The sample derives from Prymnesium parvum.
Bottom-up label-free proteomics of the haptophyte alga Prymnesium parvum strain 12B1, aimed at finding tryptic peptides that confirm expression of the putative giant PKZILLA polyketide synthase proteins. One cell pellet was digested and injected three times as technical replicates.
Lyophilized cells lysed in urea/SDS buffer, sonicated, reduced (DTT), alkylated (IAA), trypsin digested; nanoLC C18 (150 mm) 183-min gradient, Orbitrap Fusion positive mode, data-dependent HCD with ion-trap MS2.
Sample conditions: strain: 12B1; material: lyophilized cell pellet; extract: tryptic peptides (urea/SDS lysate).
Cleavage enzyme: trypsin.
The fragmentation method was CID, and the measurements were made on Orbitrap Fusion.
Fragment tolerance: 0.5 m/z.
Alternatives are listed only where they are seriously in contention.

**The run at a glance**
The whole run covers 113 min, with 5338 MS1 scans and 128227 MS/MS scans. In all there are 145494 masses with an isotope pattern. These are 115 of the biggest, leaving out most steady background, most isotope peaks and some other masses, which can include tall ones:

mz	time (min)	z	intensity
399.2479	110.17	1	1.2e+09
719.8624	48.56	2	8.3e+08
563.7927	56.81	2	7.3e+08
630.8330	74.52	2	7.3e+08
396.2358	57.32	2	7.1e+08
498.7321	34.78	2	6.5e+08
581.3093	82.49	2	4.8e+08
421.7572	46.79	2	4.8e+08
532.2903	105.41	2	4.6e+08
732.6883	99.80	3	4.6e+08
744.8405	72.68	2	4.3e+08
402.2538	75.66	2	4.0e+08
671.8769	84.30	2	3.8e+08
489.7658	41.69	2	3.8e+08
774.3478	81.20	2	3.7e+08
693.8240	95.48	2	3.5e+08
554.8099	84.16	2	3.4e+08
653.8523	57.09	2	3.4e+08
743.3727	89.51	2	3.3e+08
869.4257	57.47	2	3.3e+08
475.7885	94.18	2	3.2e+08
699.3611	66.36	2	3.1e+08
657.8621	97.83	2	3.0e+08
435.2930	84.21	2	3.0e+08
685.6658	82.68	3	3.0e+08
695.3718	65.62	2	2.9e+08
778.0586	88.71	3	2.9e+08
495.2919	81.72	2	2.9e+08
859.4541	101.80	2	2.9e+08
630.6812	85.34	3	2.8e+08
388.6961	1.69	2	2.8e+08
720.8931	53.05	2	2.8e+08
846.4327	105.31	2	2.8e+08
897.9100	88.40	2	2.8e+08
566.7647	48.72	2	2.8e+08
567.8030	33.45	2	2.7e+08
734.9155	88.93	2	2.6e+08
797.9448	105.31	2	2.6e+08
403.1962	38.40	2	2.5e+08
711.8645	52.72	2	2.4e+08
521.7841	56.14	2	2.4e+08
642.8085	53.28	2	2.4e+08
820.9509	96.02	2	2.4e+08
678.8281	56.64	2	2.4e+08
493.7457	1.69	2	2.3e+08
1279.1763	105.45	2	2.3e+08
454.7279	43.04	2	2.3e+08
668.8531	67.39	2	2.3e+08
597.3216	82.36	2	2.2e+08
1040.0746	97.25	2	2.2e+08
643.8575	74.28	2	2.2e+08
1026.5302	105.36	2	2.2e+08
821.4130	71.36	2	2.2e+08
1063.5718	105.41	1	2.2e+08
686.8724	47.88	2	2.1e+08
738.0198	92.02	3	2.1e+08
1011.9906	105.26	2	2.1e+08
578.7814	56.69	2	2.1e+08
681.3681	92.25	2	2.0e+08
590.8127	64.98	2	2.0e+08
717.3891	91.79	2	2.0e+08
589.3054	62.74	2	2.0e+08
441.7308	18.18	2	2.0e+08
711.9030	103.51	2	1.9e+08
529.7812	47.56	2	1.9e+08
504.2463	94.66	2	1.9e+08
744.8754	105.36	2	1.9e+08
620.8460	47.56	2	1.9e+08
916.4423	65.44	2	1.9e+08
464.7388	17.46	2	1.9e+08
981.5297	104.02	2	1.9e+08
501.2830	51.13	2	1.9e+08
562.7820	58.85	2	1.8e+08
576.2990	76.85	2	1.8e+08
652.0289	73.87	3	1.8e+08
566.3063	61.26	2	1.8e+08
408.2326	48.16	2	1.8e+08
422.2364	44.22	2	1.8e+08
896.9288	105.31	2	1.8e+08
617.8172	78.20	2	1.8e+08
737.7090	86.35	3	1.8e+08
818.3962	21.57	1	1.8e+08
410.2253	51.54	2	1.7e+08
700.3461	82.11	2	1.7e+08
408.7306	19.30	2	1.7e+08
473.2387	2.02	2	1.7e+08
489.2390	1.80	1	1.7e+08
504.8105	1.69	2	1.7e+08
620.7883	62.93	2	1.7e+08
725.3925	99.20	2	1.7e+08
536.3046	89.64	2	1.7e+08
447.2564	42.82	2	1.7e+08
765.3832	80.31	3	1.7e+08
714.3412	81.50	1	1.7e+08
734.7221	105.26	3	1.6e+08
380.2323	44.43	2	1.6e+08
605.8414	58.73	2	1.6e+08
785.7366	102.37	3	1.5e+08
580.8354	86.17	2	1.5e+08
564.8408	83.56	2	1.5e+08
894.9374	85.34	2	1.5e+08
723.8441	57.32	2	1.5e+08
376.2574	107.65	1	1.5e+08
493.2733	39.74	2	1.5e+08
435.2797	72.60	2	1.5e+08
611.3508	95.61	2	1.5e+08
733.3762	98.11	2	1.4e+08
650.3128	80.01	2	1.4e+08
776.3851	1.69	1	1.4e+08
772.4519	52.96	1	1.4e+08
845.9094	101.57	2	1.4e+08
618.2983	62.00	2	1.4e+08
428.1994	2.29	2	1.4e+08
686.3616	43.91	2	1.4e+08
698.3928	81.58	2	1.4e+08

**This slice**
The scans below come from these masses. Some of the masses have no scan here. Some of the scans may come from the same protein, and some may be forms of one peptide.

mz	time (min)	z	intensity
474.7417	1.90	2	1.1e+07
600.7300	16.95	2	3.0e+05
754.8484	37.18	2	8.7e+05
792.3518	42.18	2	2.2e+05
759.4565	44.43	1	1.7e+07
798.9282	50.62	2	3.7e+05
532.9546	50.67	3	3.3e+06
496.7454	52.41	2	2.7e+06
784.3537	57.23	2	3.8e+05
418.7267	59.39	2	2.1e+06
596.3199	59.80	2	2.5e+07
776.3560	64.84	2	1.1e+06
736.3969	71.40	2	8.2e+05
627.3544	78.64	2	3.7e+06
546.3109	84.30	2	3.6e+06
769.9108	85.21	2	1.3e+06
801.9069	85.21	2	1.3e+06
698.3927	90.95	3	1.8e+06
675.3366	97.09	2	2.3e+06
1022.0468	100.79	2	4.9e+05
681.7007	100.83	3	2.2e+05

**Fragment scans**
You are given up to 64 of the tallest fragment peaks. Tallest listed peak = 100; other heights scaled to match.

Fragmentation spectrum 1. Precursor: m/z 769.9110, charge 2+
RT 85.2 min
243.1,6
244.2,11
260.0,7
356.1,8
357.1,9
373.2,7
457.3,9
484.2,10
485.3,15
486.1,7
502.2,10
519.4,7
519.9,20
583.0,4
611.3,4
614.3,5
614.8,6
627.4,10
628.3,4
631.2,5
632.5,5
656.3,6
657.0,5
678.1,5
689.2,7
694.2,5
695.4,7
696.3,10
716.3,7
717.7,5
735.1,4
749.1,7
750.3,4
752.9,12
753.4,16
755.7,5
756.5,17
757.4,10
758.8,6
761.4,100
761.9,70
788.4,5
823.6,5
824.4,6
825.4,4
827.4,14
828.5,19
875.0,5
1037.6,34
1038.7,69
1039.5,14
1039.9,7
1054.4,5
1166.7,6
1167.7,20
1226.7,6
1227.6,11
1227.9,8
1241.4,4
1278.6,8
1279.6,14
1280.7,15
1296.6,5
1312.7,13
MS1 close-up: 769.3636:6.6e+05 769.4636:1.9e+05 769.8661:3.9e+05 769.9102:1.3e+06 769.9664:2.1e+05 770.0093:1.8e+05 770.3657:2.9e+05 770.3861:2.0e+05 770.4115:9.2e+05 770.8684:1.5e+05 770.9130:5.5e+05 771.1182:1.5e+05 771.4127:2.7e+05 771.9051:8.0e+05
Candidates:
1) QMIEPIAEAVNVPK [99%]
Protein: phosphoserine phosphatase (AB1Y20_007486, A0AB34IX60)
Peaks accounted for: {"b2-NH3": 243.1, "y2": 244.2, "b2": 260.0, "b3-NH3": 356.1, "b3": 373.2, "y4": 457.3, "b4-H2O": 484.2, "b4-NH3": 485.3, "b4": 502.2, "y10++": 519.4, "y6": 627.4, "y6 13C": 628.3, "b6-H2O": 694.2, "b6-NH3": 695.4, "y7": 756.5, "y7 13C": 757.4, "y8": 827.4, "y10": 1037.6, "y11": 1166.7, "b12-NH3": 1278.6, "y12": 1279.6}

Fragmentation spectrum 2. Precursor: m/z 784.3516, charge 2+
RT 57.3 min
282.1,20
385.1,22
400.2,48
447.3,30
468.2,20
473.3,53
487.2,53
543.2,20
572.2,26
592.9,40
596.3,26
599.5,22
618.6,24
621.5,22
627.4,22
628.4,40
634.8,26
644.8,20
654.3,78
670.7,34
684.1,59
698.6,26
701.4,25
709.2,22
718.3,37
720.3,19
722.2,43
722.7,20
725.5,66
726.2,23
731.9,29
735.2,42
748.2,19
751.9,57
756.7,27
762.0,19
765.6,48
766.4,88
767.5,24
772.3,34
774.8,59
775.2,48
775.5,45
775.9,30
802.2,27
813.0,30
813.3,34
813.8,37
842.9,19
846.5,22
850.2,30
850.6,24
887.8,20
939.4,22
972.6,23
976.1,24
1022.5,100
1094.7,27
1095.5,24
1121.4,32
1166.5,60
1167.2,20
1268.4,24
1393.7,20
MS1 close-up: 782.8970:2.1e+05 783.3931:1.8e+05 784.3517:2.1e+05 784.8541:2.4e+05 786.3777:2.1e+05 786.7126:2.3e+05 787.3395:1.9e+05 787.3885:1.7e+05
Candidates:
1) TVVM[+15.9949]VGDGATDMEAR [99%]
Protein: phosphoserine phosphatase (AB1Y20_007486, A0AB34IX60)
Peaks accounted for: {"b3-H2O": 282.1, "b4": 447.3, "y12++": 634.8, "y13++": 684.1, "b7": 718.3, "y6": 722.2, "precursor-H2O++": 775.5, "b9": 846.5, "y8": 850.2, "y10": 1022.5, "y11": 1121.4, "y12": 1268.4, "b14": 1393.7}

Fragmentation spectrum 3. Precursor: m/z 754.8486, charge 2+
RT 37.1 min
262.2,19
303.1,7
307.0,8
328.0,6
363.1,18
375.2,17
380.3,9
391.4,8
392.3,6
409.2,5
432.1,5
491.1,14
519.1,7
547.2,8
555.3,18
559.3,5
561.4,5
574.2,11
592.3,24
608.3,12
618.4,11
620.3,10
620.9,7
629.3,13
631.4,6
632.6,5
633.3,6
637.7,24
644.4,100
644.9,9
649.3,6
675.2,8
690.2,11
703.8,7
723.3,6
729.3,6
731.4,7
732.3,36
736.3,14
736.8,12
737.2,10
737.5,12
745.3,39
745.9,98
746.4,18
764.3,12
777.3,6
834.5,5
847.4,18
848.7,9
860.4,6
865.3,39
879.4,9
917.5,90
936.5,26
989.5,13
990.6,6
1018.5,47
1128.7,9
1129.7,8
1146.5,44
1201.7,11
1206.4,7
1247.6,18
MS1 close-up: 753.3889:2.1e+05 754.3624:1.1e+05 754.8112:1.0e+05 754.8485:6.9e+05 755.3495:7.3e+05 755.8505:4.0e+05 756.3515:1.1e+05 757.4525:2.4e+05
Candidates:
1) YAQQTGDTPGDISR [99%]
Protein: EF-hand domain-containing protein (AB1Y20_014568, A0AB34IB69)
Peaks accounted for: {"y2": 262.2, "b3": 363.1, "y3": 375.2, "b4": 491.1, "y5": 547.2, "b5-H2O or y11++": 574.2, "b5": 592.3, "b6-H2O": 631.4, "y6": 644.4, "b6": 649.3, "a7": 736.3, "y7": 745.3, "precursor-H2O++": 745.9, "b7": 764.3, "b8-H2O": 847.4, "y8": 860.4, "b8": 865.3, "y9": 917.5, "y10": 1018.5, "y11": 1146.5, "b12": 1247.6}

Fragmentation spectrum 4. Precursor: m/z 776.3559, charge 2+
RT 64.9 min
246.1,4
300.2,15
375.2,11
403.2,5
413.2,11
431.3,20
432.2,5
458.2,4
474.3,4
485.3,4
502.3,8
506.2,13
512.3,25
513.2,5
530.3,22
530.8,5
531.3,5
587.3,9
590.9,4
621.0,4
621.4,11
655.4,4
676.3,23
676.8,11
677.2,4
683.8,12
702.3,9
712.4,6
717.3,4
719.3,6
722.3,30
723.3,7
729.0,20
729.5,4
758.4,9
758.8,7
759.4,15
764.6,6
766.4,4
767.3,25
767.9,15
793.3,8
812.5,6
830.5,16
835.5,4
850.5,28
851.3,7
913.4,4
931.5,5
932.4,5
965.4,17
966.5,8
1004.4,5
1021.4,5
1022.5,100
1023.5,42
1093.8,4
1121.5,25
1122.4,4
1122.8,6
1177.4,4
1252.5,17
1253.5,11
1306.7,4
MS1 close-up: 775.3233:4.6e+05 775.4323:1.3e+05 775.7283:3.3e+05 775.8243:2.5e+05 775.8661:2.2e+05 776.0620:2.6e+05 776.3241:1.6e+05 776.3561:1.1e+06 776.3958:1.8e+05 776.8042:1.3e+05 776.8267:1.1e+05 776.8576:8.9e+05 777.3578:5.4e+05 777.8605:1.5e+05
Against scan 2, the neutral mass is about 15.99 Da lighter. Recurring here: that scan's y6, y8, y10 and y11. Moved by the same mass, divided by the ion's charge: scan 2's b4 to 431.3, b7 to 702.3, b9 to 830.5, y12 to 1252.5, y13++ to 676.3.
Candidates:
1) TVVMVGDGATDMEAR [99%]
Protein: phosphoserine phosphatase (AB1Y20_007486, A0AB34IX60)
Peaks accounted for: {"y2": 246.1, "b3": 300.2, "y3": 375.2, "a4": 403.2, "b4-H2O": 413.2, "b4": 431.3, "b4 13C": 432.2, "a5": 502.3, "y4": 506.2, "b5-H2O": 512.3, "b5-H2O 13C": 513.2, "b5": 530.3, "b6": 587.3, "y5": 621.4, "y13++": 676.3, "b7": 702.3, "y6": 722.3, "y6 13C": 723.3, "b8": 759.4, "precursor-H2O++": 767.3, "y7": 793.3, "b9-H2O": 812.5, "b9": 830.5, "y8": 850.5, "y8 13C": 851.3, "b10-H2O": 913.4, "b10": 931.5, "y9": 965.4, "y9 13C": 966.5, "y10-H2O": 1004.4, "y10": 1022.5, "y10 13C": 1023.5, "y11": 1121.5, "y11 13C": 1122.4, "b12": 1177.4, "y12": 1252.5, "y12 13C": 1253.5, "b13": 1306.7}

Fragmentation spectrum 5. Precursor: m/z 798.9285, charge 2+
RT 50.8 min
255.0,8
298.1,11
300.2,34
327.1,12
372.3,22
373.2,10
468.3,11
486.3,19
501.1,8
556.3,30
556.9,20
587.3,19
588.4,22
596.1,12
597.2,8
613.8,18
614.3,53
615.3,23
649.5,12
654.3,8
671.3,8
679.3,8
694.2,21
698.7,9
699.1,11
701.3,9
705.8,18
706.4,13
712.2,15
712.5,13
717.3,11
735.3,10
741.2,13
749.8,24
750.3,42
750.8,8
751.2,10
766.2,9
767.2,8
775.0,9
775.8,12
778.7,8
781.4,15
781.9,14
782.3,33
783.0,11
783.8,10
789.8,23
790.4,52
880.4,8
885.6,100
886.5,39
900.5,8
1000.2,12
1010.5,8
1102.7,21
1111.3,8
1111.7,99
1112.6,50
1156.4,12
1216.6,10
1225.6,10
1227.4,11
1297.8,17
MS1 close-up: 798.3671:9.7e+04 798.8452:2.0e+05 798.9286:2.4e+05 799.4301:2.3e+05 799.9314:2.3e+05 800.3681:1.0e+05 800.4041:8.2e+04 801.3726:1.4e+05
Candidates:
1) SVLADPANLESKPQK [90%]
Protein: Acetyl-CoA carboxylase (AB1Y20_000719, A0AB34K683)
Peaks accounted for: {"b3": 300.2, "y3": 372.3, "b5-H2O": 468.3, "b5": 486.3, "y10++": 556.3, "y5": 587.3, "y11++": 614.3, "y12++": 649.5, "b7": 654.3, "b8-H2O": 750.3, "precursor-H2O++": 790.4, "b10": 1010.5, "y10": 1111.7, "y10 13C": 1112.6, "b12": 1225.6, "y12": 1297.8}

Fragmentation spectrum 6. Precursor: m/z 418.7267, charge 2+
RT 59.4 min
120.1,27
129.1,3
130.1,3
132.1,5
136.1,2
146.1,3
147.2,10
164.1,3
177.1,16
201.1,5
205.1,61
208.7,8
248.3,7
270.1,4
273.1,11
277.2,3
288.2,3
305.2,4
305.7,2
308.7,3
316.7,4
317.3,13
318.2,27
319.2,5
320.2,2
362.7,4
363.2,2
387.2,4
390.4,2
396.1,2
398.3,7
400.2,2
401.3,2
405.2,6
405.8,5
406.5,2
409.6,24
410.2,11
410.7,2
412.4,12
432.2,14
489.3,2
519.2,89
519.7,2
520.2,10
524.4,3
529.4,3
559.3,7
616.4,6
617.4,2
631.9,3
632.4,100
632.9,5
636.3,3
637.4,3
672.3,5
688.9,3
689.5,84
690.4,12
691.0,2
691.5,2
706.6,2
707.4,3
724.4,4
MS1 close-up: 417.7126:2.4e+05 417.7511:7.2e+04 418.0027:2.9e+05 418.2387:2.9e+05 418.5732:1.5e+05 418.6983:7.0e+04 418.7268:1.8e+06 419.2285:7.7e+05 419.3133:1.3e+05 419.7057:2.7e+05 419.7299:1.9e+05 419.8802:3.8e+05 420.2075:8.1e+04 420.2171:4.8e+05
Candidates:
1) FGLSDAVK [99%]
Protein: Acetyl-CoA carboxylase (AB1Y20_000719, A0AB34K683)
Peaks accounted for: {"y1-H2O": 129.1, "y1": 147.2, "a2": 177.1, "b2": 205.1, "y3": 317.3, "b3": 318.2, "b4-H2O": 387.2, "b4": 405.2, "precursor-H2O++": 409.6, "y4": 432.2, "y5": 519.2, "y6": 632.4, "y7": 689.5, "b7": 690.4}

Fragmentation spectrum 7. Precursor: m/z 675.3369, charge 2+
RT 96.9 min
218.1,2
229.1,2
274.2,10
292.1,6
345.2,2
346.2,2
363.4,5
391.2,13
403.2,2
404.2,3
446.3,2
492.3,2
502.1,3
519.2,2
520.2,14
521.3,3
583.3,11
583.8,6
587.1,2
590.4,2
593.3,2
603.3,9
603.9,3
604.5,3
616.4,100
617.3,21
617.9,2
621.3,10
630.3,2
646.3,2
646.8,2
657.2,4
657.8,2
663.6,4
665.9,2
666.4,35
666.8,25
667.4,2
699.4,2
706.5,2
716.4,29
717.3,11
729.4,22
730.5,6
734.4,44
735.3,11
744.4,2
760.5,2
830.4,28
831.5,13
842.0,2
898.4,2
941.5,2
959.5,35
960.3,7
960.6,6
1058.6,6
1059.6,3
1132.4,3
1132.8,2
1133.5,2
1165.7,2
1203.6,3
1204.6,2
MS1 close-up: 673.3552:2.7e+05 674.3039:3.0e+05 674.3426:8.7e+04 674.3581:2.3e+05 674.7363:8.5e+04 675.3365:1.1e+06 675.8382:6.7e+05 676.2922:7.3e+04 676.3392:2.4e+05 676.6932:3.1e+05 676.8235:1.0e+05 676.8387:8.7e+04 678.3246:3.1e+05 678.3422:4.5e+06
Candidates:
1) GSFVETLPDWAK [99%]
Protein: Acetyl-CoA carboxylase (AB1Y20_000719, A0AB34K683)
Peaks accounted for: {"y2": 218.1, "b3-H2O": 274.2, "b3": 292.1, "a4": 363.4, "b4": 391.2, "y3": 404.2, "a5": 492.3, "y4": 519.2, "b5": 520.2, "b5 13C": 521.3, "b6-H2O or y10++": 603.3, "y5": 616.4, "y5 13C": 617.3, "b6": 621.3, "precursor-H2O++": 666.4, "a7": 706.5, "b7-H2O": 716.4, "b7-H2O 13C": 717.3, "y6": 729.4, "y6 13C": 730.5, "b7": 734.4, "b7 13C": 735.3, "y7": 830.4, "b8": 831.5, "y8-H2O": 941.5, "y8": 959.5, "y8 13C": 960.3, "y9": 1058.6, "y9 13C": 1059.6, "b11": 1203.6, "b11 13C": 1204.6}

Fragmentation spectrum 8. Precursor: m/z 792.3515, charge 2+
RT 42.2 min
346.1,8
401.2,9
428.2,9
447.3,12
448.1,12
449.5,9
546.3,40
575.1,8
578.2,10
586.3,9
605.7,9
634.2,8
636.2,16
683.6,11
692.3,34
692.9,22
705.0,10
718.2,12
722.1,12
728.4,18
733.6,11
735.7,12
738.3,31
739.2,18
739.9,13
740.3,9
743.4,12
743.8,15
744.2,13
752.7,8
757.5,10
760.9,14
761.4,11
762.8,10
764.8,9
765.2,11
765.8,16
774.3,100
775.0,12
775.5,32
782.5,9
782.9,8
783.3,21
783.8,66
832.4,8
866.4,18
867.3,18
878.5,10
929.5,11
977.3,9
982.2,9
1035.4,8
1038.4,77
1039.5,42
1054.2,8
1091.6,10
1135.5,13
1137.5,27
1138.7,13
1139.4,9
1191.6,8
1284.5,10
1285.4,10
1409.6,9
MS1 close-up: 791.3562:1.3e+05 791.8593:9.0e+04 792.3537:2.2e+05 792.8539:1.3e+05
Relative to scan 2, this peptide measures about 16.00 Da heavier. Shared peaks include scan 2's b4 and b7. Shifted by that mass: that scan's b14 to 1409.6, y6 to 738.3, y8 to 866.4, y10 to 1038.4, y11 to 1137.5.
Candidates:
1) TVVM[+15.9949]VGDGATDM[+15.9949]EAR [99%]
Protein: phosphoserine phosphatase (AB1Y20_007486, A0AB34IX60)
Peaks accounted for: {"b4": 447.3, "b5": 546.3, "y13++": 692.3, "b7": 718.2, "y6": 738.3, "y6 13C": 739.2, "b8-H2O": 757.5, "precursor-H2O++": 783.8, "y8": 866.4, "b10-H2O": 929.5, "y10": 1038.4, "y10 13C": 1039.5, "y11": 1137.5, "y11 13C": 1138.7, "y12": 1284.5, "y12 13C": 1285.4, "b14": 1409.6}

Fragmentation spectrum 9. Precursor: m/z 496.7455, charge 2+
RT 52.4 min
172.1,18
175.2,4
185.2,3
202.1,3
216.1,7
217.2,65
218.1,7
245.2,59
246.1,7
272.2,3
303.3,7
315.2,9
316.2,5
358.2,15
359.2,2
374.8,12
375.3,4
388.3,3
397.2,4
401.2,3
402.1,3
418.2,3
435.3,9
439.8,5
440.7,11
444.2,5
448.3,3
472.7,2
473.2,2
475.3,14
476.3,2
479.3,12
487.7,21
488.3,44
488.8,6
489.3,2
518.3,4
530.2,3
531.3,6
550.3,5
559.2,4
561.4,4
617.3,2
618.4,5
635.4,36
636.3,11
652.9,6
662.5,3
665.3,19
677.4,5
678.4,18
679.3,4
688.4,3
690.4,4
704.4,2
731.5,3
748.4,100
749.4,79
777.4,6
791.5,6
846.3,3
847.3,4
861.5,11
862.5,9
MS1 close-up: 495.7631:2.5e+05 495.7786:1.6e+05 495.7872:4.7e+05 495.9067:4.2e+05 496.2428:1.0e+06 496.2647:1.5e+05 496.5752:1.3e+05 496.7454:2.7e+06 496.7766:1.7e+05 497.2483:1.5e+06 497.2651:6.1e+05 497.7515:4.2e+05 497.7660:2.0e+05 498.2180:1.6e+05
Candidates:
1) MLLC[+57.0215]GDGVK [99%]
Protein: Acetyl-CoA carboxylase (AB1Y20_000719, A0AB34K683)
Peaks accounted for: {"a2": 217.2, "b2": 245.2, "y3": 303.3, "b3": 358.2, "b3 13C": 359.2, "y7++": 374.8, "y4-NH3": 401.2, "y4": 418.2, "y5": 475.3, "y5 13C": 476.3, "precursor-H2O++": 487.7, "b4": 518.3, "y6-H2O": 617.3, "y6": 635.4, "y6 13C": 636.3, "b6": 690.4, "y7-NH3": 731.5, "y7": 748.4, "b8": 846.3, "y8": 861.5}

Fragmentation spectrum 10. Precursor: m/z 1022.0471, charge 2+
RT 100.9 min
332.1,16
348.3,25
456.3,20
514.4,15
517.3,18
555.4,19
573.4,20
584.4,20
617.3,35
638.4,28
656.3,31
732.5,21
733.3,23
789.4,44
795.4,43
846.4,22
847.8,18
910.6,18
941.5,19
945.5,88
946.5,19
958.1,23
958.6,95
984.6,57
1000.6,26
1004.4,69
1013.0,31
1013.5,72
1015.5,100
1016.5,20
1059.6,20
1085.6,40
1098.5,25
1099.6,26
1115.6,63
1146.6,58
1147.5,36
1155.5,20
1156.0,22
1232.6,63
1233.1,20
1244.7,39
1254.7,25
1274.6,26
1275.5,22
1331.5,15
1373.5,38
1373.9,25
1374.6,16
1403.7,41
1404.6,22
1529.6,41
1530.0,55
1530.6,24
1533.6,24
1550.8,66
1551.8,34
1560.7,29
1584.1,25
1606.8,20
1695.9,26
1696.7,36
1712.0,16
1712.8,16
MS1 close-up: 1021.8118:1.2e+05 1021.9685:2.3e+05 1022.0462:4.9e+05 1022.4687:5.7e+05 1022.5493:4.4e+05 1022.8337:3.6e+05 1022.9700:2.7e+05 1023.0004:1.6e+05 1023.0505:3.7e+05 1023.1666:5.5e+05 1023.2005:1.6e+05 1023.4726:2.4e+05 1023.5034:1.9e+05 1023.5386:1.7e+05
Candidates:
1) ITSIVGVEEGLGVESLQGAGK [99%]
Protein: Acetyl-CoA carboxylase (AB1Y20_000719, A0AB34K683)
Peaks accounted for: {"y4": 332.1, "b5": 514.4, "y6-H2O": 555.4, "y6": 573.4, "y8": 789.4, "b9-H2O": 910.6, "y10": 945.5, "y10 13C": 946.5, "precursor-H2O++": 1013.5, "b11 or y12-NH3": 1098.5, "y12": 1115.6, "b12": 1155.5, "y13": 1244.7, "b13": 1254.7, "y14": 1373.5, "y16": 1530.0, "b17": 1712.0, "b17 13C": 1712.8}

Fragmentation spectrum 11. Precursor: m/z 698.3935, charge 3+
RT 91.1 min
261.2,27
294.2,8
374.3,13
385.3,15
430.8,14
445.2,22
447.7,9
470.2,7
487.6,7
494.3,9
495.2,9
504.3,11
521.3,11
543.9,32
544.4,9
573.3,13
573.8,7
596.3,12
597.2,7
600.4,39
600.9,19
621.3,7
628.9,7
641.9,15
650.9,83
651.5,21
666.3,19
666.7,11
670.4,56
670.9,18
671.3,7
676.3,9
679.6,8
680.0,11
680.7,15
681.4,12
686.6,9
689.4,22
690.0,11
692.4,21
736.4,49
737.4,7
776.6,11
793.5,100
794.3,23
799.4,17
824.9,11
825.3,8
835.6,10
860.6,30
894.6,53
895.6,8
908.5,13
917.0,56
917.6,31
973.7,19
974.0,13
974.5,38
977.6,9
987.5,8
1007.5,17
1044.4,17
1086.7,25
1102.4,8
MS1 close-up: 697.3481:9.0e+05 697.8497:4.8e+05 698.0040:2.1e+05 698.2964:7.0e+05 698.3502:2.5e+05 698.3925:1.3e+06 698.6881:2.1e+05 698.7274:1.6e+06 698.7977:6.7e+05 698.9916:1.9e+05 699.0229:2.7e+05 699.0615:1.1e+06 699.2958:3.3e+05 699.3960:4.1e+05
Candidates:
1) VIQHVDAPIILTGYQALNK [99%]
Protein: Acetyl-CoA carboxylase (AB1Y20_000719, A0AB34K683)
Peaks accounted for: {"y2": 261.2, "y3": 374.3, "b8++": 430.8, "y4": 445.2, "y8++": 447.7, "b9++": 487.6, "y9++": 504.3, "b10++": 543.9, "y5": 573.3, "b11++": 600.4, "b12++": 650.9, "y12++": 666.3, "b13-H2O++": 670.4, "b13++": 679.6, "b6": 692.4, "y6": 736.4, "y6 13C": 737.4, "y7": 793.5, "y7 13C": 794.3, "b15++": 824.9, "b8 or b16++": 860.6, "y8": 894.6, "y8 13C": 895.6, "b17++": 917.0, "b9": 973.7, "b18++": 974.5, "y9": 1007.5, "b10": 1086.7}

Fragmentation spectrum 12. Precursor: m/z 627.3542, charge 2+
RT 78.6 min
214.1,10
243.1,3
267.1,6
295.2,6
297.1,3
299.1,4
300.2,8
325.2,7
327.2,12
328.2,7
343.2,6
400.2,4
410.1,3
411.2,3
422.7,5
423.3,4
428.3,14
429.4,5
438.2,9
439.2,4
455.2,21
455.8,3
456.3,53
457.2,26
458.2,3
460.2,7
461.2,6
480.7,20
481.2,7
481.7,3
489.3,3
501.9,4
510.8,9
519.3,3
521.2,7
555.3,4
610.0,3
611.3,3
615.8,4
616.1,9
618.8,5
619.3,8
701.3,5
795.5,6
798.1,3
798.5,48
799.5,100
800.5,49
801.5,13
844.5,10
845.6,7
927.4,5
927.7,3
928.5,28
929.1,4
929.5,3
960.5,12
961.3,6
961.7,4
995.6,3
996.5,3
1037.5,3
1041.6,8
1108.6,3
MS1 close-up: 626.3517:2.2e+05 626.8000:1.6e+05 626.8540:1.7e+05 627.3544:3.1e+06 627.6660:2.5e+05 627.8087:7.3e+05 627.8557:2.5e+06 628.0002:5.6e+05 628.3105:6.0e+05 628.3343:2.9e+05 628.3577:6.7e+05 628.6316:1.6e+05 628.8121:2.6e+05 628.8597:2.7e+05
Candidates:
1) GGVLEPAGIAEIK [90%]
Protein: Acetyl-CoA carboxylase (AB1Y20_000719, A0AB34K683)
Peaks accounted for: {"b3": 214.1, "y2-NH3": 243.1, "a4": 299.1, "b4": 327.2, "a5": 428.3, "b5-H2O": 438.2, "b5-H2O 13C": 439.2, "y9-H2O++": 455.2, "b5": 456.3, "y4": 460.2, "y5-H2O": 555.3, "y7": 701.3, "y8": 798.5, "y9": 927.4}

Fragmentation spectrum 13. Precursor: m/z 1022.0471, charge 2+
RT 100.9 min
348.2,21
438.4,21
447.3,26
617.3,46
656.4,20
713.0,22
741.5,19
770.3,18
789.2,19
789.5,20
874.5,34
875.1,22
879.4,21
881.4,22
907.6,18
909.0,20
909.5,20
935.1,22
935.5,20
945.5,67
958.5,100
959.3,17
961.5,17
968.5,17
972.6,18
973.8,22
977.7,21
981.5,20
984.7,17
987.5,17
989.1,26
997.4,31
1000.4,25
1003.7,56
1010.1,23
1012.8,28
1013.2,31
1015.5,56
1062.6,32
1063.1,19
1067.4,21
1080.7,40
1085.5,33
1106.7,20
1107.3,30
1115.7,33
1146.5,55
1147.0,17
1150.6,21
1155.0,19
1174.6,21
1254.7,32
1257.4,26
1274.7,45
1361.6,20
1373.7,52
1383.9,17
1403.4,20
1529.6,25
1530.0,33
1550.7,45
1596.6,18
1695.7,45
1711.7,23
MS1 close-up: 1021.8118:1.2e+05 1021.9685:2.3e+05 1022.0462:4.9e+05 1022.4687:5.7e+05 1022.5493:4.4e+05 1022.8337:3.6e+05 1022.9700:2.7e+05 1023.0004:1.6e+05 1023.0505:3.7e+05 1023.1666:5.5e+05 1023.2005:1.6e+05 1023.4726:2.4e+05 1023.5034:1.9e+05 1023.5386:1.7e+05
The same precursor as scan 10 and at about the same time. Shared peaks include that scan's b13, y8, y10, y12, y14 and y16.
Candidates:
1) ITSIVGVEEGLGVESLQGAGK [90%]
Protein: Acetyl-CoA carboxylase (AB1Y20_000719, A0AB34K683)
Peaks accounted for: {"y8": 789.5, "y10": 945.5, "precursor-H2O++": 1013.2, "y12": 1115.7, "b13": 1254.7, "y14": 1373.7, "b14": 1383.9, "y16": 1530.0}

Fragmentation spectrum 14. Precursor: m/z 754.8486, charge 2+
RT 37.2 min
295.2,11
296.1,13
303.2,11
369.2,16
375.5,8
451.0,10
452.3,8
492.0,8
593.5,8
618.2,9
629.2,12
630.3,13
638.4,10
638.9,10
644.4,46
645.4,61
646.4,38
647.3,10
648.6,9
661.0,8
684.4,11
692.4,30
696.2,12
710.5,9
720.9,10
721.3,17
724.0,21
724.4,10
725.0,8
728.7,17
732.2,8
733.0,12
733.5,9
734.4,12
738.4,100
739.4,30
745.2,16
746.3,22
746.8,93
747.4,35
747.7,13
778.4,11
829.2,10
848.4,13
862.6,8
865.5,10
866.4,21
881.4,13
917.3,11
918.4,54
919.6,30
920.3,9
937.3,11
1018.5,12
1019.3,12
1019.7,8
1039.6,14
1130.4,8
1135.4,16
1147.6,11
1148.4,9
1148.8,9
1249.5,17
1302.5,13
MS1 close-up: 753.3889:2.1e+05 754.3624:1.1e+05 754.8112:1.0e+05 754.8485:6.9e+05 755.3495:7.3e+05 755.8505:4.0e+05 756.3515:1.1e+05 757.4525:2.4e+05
Same precursor as scan 3 and at about the same time. Shared peaks include that scan's b8, y3, y6, y7, y9 and y10.
Candidates:
1) YAQQTGDTPGDISR [90%]
Protein: EF-hand domain-containing protein (AB1Y20_014568, A0AB34IB69)
Peaks accounted for: {"y3": 375.5, "y6": 644.4, "y7": 745.2, "b7-NH3": 747.4, "b8-NH3": 848.4, "b8": 865.5, "y9": 917.3, "y10": 1018.5}

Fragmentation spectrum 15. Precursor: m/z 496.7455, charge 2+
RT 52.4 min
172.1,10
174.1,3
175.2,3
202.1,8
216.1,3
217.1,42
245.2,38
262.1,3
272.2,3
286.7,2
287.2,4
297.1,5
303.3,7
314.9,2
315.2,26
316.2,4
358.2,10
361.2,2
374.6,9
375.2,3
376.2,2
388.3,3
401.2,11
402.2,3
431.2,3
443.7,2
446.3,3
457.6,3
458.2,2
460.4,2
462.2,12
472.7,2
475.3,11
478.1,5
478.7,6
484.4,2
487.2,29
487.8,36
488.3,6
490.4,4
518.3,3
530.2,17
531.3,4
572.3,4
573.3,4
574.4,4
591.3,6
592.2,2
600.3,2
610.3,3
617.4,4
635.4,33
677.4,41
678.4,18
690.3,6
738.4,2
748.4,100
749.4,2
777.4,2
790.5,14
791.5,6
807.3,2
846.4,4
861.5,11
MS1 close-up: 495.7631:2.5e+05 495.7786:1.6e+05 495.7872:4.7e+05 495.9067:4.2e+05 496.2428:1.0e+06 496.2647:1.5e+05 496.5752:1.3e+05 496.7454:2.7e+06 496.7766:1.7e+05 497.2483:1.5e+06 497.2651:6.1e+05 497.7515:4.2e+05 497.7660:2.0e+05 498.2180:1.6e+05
Same precursor as scan 9 and at about the same time. The peaks in common include that scan's b6, b8, y3, y5, y6, y7, y7++ and y8.
Candidates:
1) MLLC[+57.0215]GDGVK [99%]
Protein: Acetyl-CoA carboxylase (AB1Y20_000719, A0AB34K683)
Peaks accounted for: {"a2": 217.1, "b2": 245.2, "y3": 303.3, "b3": 358.2, "y7++": 374.6, "y4-NH3": 401.2, "y4-NH3 13C": 402.2, "y5": 475.3, "precursor-H2O++": 487.8, "b4": 518.3, "y6-H2O": 617.4, "y6": 635.4, "b6": 690.3, "y7": 748.4, "y7 13C": 749.4, "b8": 846.4, "y8": 861.5}

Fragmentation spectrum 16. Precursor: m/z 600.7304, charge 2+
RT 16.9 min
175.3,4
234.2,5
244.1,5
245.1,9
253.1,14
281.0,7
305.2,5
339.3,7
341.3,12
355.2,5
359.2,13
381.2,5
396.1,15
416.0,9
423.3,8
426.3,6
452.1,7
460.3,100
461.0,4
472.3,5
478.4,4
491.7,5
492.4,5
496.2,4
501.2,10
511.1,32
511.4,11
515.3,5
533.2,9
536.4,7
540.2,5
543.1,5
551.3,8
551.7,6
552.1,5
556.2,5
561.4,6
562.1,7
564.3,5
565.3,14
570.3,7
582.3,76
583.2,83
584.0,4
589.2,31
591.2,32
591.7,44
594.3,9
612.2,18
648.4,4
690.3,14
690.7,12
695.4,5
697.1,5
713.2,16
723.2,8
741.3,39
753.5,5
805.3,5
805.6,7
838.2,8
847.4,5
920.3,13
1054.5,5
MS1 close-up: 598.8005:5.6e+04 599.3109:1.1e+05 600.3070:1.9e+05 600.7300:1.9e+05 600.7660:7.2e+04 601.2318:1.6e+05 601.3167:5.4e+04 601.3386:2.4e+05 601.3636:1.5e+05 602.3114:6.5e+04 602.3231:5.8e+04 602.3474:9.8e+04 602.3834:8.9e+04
Candidates:
1) C[+39.9949]HDDTEPTSR [75%]
Protein: phosphoserine phosphatase (AB1Y20_007486, A0AB34IX60), if the peptide is right
Peaks accounted for: {"y1": 175.3, "y2-H2O": 244.1, "y2-NH3": 245.1, "a2": 253.1, "b2": 281.0, "b3": 396.1, "y4": 460.3, "b4": 511.1, "y5": 589.2, "precursor-H2O++": 591.7, "b5-H2O": 594.3, "b5": 612.2, "y6": 690.3, "a6": 713.2, "b6-H2O": 723.2, "b6": 741.3, "y7": 805.3, "b7": 838.2, "y8": 920.3}

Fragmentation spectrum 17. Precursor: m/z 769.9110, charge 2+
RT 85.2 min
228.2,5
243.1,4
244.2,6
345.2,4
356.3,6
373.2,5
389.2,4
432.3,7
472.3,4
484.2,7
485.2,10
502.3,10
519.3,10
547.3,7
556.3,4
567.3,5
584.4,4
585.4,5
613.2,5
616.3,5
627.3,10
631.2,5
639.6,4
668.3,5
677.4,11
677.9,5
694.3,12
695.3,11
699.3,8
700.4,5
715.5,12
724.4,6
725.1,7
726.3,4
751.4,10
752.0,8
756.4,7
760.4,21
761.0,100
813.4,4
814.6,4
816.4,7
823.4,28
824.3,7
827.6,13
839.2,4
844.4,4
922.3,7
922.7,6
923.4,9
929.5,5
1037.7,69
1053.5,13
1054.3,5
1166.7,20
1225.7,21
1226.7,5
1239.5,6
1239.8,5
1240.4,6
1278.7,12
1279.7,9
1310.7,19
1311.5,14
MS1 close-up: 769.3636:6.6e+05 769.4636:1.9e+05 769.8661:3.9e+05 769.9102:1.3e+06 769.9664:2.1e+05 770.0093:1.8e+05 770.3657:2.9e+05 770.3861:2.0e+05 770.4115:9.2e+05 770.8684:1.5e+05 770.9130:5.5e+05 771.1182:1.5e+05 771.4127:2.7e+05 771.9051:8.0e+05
The same precursor as scan 1 and at about the same time. Shared peaks include that scan's y2, y6, y7, y8, y10, y10++, y11 and y12.
Candidates:
1) QMIEPIAEAVNVPK [99%]
Protein: phosphoserine phosphatase (AB1Y20_007486, A0AB34IX60)
Peaks accounted for: {"b2-NH3": 243.1, "y2": 244.2, "a3": 345.2, "b3-NH3": 356.3, "b3": 373.2, "b4-H2O": 484.2, "b4-NH3": 485.2, "b4": 502.3, "y10++": 519.3, "y5": 556.3, "y6": 627.3, "b6-H2O": 694.3, "y7": 756.4, "precursor-H2O++": 761.0, "y8": 827.6, "y9-H2O": 922.7, "y10": 1037.7, "y11": 1166.7, "b12-NH3": 1278.7, "y12": 1279.7}

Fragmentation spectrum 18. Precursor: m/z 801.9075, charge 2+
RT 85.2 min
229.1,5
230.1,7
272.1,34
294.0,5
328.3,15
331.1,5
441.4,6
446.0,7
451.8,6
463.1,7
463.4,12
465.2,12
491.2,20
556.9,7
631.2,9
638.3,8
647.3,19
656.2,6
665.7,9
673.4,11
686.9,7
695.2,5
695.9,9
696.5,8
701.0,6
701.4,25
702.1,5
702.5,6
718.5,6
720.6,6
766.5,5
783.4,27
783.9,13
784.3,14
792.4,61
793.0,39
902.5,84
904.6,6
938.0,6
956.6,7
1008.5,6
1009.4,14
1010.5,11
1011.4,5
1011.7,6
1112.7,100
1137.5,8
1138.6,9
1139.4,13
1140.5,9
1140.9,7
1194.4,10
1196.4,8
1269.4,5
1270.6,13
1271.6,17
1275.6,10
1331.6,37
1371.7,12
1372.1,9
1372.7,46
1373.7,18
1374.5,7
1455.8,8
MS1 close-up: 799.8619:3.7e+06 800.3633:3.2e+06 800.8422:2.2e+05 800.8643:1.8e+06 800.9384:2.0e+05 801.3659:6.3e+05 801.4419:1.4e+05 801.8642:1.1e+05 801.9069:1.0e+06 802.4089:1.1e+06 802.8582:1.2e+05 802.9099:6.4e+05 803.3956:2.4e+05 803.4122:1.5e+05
Candidates:
1) VEVYPLPGTPYDPR [90%]
Protein: Acetyl-CoA carboxylase (AB1Y20_000719, A0AB34K683)
Peaks accounted for: {"b2": 229.1, "y2": 272.1, "b3": 328.3, "y8++": 451.8, "b4": 491.2, "y10++": 556.9, "y11++": 638.3, "y5": 647.3, "a6": 673.4, "b6": 701.4, "precursor-H2O++": 793.0, "y8": 902.5, "b9": 956.6, "y10": 1112.7, "y11": 1275.6, "b12": 1331.6}

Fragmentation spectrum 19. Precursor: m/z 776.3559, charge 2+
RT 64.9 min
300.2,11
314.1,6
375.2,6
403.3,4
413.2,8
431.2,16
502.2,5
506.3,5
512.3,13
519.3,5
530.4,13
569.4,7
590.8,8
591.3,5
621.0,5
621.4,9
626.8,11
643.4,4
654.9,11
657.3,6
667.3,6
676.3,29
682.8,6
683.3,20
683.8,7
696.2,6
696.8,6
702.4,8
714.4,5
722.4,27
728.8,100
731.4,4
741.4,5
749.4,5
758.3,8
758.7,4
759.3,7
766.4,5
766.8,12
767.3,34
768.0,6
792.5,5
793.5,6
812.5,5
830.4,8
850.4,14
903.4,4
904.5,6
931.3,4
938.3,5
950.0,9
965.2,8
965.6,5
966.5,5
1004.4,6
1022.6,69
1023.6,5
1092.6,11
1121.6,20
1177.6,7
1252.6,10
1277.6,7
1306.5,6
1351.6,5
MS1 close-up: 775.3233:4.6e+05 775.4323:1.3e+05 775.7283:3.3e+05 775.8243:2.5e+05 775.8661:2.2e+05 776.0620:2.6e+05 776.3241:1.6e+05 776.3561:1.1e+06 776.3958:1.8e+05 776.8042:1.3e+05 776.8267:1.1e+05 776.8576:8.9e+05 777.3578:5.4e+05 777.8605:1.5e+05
Same precursor as scan 4 and at about the same time. The peaks in common include scan 4's y6, y7, y8, y9, y10, y11, y12 and y13++.
Candidates:
1) TVVMVGDGATDMEAR [99%]
Protein: phosphoserine phosphatase (AB1Y20_007486, A0AB34IX60)
Peaks accounted for: {"b3": 300.2, "y3": 375.2, "a4": 403.3, "b4-H2O": 413.2, "b4": 431.2, "y4": 506.3, "b5": 530.4, "b6-H2O": 569.4, "y5": 621.4, "y12++": 626.8, "y13++": 676.3, "b7": 702.4, "y6": 722.4, "b8-H2O": 741.4, "precursor-H2O++": 767.3, "y7": 793.5, "b9-H2O": 812.5, "b9": 830.4, "y8": 850.4, "y9": 965.6, "y10-H2O": 1004.4, "y10": 1022.6, "y10 13C": 1023.6, "y11": 1121.6, "b12": 1177.6, "y12": 1252.6, "b13": 1306.5, "y13": 1351.6}

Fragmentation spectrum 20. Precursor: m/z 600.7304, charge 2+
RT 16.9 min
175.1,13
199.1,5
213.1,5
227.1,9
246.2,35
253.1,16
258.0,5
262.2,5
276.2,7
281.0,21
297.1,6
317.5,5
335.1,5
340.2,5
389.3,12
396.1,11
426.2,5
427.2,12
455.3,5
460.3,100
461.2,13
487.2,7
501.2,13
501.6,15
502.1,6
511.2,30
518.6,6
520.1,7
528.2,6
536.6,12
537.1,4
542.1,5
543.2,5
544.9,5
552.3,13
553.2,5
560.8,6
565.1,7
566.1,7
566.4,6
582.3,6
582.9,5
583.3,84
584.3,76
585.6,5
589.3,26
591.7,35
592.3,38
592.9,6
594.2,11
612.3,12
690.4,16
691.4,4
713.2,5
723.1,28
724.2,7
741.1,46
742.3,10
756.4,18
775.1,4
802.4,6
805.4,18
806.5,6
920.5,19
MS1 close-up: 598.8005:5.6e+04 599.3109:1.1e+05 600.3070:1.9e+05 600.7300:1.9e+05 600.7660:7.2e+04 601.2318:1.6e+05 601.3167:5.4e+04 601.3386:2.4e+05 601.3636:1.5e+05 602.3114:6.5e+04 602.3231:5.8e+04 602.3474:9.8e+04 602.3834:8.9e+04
Candidates:
1) C[+39.9949]HDDTEPTSR [75%]
Protein: phosphoserine phosphatase (AB1Y20_007486, A0AB34IX60), if the peptide is right
Peaks accounted for: {"y1": 175.1, "a2": 253.1, "y2": 262.2, "b2": 281.0, "b3": 396.1, "y4": 460.3, "y4 13C": 461.2, "b4": 511.2, "y5": 589.3, "precursor-H2O++": 591.7, "b5-H2O": 594.2, "b5": 612.3, "y6": 690.4, "y6 13C": 691.4, "a6": 713.2, "b6-H2O": 723.1, "b6-H2O 13C": 724.2, "b6": 741.1, "b6 13C": 742.3, "y7": 805.4, "y7 13C": 806.5, "y8": 920.5}

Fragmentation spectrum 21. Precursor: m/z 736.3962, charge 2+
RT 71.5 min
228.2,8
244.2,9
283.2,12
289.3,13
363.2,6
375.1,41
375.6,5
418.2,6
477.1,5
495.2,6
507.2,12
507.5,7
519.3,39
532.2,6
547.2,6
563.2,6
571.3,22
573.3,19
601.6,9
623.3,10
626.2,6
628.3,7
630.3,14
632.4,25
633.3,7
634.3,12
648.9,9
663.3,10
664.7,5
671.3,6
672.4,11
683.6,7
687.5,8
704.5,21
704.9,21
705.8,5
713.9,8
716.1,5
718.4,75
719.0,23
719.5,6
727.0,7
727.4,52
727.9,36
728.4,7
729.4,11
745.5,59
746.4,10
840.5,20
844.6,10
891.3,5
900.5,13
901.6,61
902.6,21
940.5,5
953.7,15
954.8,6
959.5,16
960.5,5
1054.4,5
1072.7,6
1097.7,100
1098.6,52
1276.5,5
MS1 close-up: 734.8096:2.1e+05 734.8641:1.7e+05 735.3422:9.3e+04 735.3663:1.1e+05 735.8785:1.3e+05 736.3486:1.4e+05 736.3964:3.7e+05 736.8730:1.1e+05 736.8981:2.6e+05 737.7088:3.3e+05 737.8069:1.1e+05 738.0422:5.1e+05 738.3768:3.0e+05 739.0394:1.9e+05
Candidates:
1) LGGM[+15.9949]PVGVIITENR [99%]
Protein: Acetyl-CoA carboxylase (AB1Y20_000719, A0AB34K683)
Peaks accounted for: {"b3": 228.2, "y2": 289.3, "b4": 375.1, "y3": 418.2, "y4": 519.3, "b6": 571.3, "b7": 628.3, "y5": 632.4, "y5 13C": 633.3, "y6": 745.5, "y6 13C": 746.4, "b9": 840.5, "y7": 844.6, "y8": 901.6, "y8 13C": 902.6, "b10": 953.7, "b10 13C": 954.8, "y10": 1097.7, "y10 13C": 1098.6}

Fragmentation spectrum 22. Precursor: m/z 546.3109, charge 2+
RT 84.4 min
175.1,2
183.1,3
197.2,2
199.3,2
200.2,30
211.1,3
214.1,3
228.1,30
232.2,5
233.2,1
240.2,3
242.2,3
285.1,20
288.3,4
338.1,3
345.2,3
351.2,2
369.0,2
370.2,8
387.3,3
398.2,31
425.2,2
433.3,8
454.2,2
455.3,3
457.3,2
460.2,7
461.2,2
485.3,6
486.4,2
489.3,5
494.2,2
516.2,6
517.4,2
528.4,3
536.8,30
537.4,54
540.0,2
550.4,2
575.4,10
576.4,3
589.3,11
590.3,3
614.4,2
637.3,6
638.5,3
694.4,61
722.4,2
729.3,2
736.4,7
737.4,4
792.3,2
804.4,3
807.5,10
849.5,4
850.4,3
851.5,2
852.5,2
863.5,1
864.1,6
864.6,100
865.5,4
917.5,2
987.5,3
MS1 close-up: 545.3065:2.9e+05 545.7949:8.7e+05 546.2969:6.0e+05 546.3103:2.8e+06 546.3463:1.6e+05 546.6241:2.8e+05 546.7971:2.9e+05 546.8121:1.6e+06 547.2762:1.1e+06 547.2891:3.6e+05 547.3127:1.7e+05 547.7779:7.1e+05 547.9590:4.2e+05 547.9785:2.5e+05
Candidates:
1) NIGIGSYVLR [99%]
Protein: Acetyl-CoA carboxylase (AB1Y20_000719, A0AB34K683)
Peaks accounted for: {"y1": 175.1, "a2": 200.2, "b2-NH3": 211.1, "b2": 228.1, "b3": 285.1, "y2": 288.3, "a4 or y3-NH3": 370.2, "y3": 387.3, "b4": 398.2, "b5": 455.3, "y9++": 489.3, "precursor-H2O++": 537.4, "y4": 550.4, "y5": 637.3, "y5 13C": 638.5, "y6": 694.4, "b8": 804.4, "y7": 807.5, "y8": 864.6, "y8 13C": 865.5}

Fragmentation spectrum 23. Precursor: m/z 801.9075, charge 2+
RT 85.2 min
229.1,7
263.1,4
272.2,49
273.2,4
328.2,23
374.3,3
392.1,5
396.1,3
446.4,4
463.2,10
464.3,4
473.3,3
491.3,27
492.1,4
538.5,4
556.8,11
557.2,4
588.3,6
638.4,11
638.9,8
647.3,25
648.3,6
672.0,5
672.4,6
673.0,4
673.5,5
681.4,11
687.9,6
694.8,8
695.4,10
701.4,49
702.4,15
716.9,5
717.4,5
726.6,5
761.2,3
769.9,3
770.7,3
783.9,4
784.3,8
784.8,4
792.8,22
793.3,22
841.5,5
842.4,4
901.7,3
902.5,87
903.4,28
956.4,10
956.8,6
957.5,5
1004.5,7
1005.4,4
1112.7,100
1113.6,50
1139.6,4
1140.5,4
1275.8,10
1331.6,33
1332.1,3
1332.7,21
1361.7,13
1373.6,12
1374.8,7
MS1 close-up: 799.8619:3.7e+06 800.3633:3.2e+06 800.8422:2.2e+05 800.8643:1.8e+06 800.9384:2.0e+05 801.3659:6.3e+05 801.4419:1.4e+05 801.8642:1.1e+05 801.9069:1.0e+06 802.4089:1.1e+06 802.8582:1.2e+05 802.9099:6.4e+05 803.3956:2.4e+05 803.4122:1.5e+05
The same precursor as scan 18 and at about the same time. Shared peaks include that scan's b12, y2, y5, y8, y10, y10++, y11 and y11++.
Candidates:
1) VEVYPLPGTPYDPR [99%]
Protein: Acetyl-CoA carboxylase (AB1Y20_000719, A0AB34K683)
Peaks accounted for: {"b2": 229.1, "y2": 272.2, "b3": 328.2, "a4": 463.2, "b4-H2O": 473.3, "b4": 491.3, "b4 13C": 492.1, "y10++": 556.8, "b5": 588.3, "y11++": 638.4, "y5": 647.3, "y5 13C": 648.3, "y12++": 687.9, "b6": 701.4, "b6 13C": 702.4, "precursor-H2O++": 792.8, "y8": 902.5, "y8 13C": 903.4, "y10": 1112.7, "y10 13C": 1113.6, "y11": 1275.8, "b12": 1331.6}

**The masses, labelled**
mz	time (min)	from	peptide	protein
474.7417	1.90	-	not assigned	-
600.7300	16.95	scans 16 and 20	C[+39.9949]HDDTEPTSR (uncertain)	phosphoserine phosphatase (A0AB34IX60), if the peptide is right
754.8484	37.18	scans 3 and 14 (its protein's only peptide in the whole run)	YAQQTGDTPGDISR	EF-hand domain-containing protein (A0AB34IB69) (rests on one peptide)
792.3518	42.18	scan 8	TVVM[+15.9949]VGDGATDM[+15.9949]EAR	phosphoserine phosphatase (A0AB34IX60)
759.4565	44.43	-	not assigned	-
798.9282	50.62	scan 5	SVLADPANLESKPQK	Acetyl-CoA carboxylase (A0AB34K683)
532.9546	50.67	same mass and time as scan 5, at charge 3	SVLADPANLESKPQK	Acetyl-CoA carboxylase (A0AB34K683)
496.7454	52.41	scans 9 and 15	MLLC[+57.0215]GDGVK	Acetyl-CoA carboxylase (A0AB34K683)
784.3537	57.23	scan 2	TVVM[+15.9949]VGDGATDMEAR	phosphoserine phosphatase (A0AB34IX60)
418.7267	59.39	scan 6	FGLSDAVK	Acetyl-CoA carboxylase (A0AB34K683)
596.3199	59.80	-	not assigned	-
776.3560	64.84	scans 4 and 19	TVVMVGDGATDMEAR	phosphoserine phosphatase (A0AB34IX60)
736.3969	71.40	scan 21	LGGM[+15.9949]PVGVIITENR	Acetyl-CoA carboxylase (A0AB34K683)
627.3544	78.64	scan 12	GGVLEPAGIAEIK	Acetyl-CoA carboxylase (A0AB34K683)
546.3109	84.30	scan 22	NIGIGSYVLR	Acetyl-CoA carboxylase (A0AB34K683)
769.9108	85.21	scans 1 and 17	QMIEPIAEAVNVPK	phosphoserine phosphatase (A0AB34IX60)
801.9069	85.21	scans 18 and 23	VEVYPLPGTPYDPR	Acetyl-CoA carboxylase (A0AB34K683)
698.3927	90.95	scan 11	VIQHVDAPIILTGYQALNK	Acetyl-CoA carboxylase (A0AB34K683)
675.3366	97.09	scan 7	GSFVETLPDWAK	Acetyl-CoA carboxylase (A0AB34K683)
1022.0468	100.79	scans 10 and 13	ITSIVGVEEGLGVESLQGAGK	Acetyl-CoA carboxylase (A0AB34K683)
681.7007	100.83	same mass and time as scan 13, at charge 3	ITSIVGVEEGLGVESLQGAGK	Acetyl-CoA carboxylase (A0AB34K683)

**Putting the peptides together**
- Scans 1, 2, 4, 8, 17 and 19: 2 peptides of phosphoserine phosphatase (AB1Y20_007486, A0AB34IX60). These scans cover residues 142-155 and 201-215 of its 255 residues. Scans 16 and 20 may belong here too.
- Scans 5, 6, 7, 9, 10, 11, 12, 13, 15, 18, 21, 22 and 23: 10 peptides of Acetyl-CoA carboxylase (AB1Y20_000719, A0AB34K683). These scans cover residues 1598-1605, 1674-1694, 1716-1725, 1730-1748, 1815-1837, 1844-1855, 1864-1877, 1882-1896 and 2002-2014 of its 2154 residues.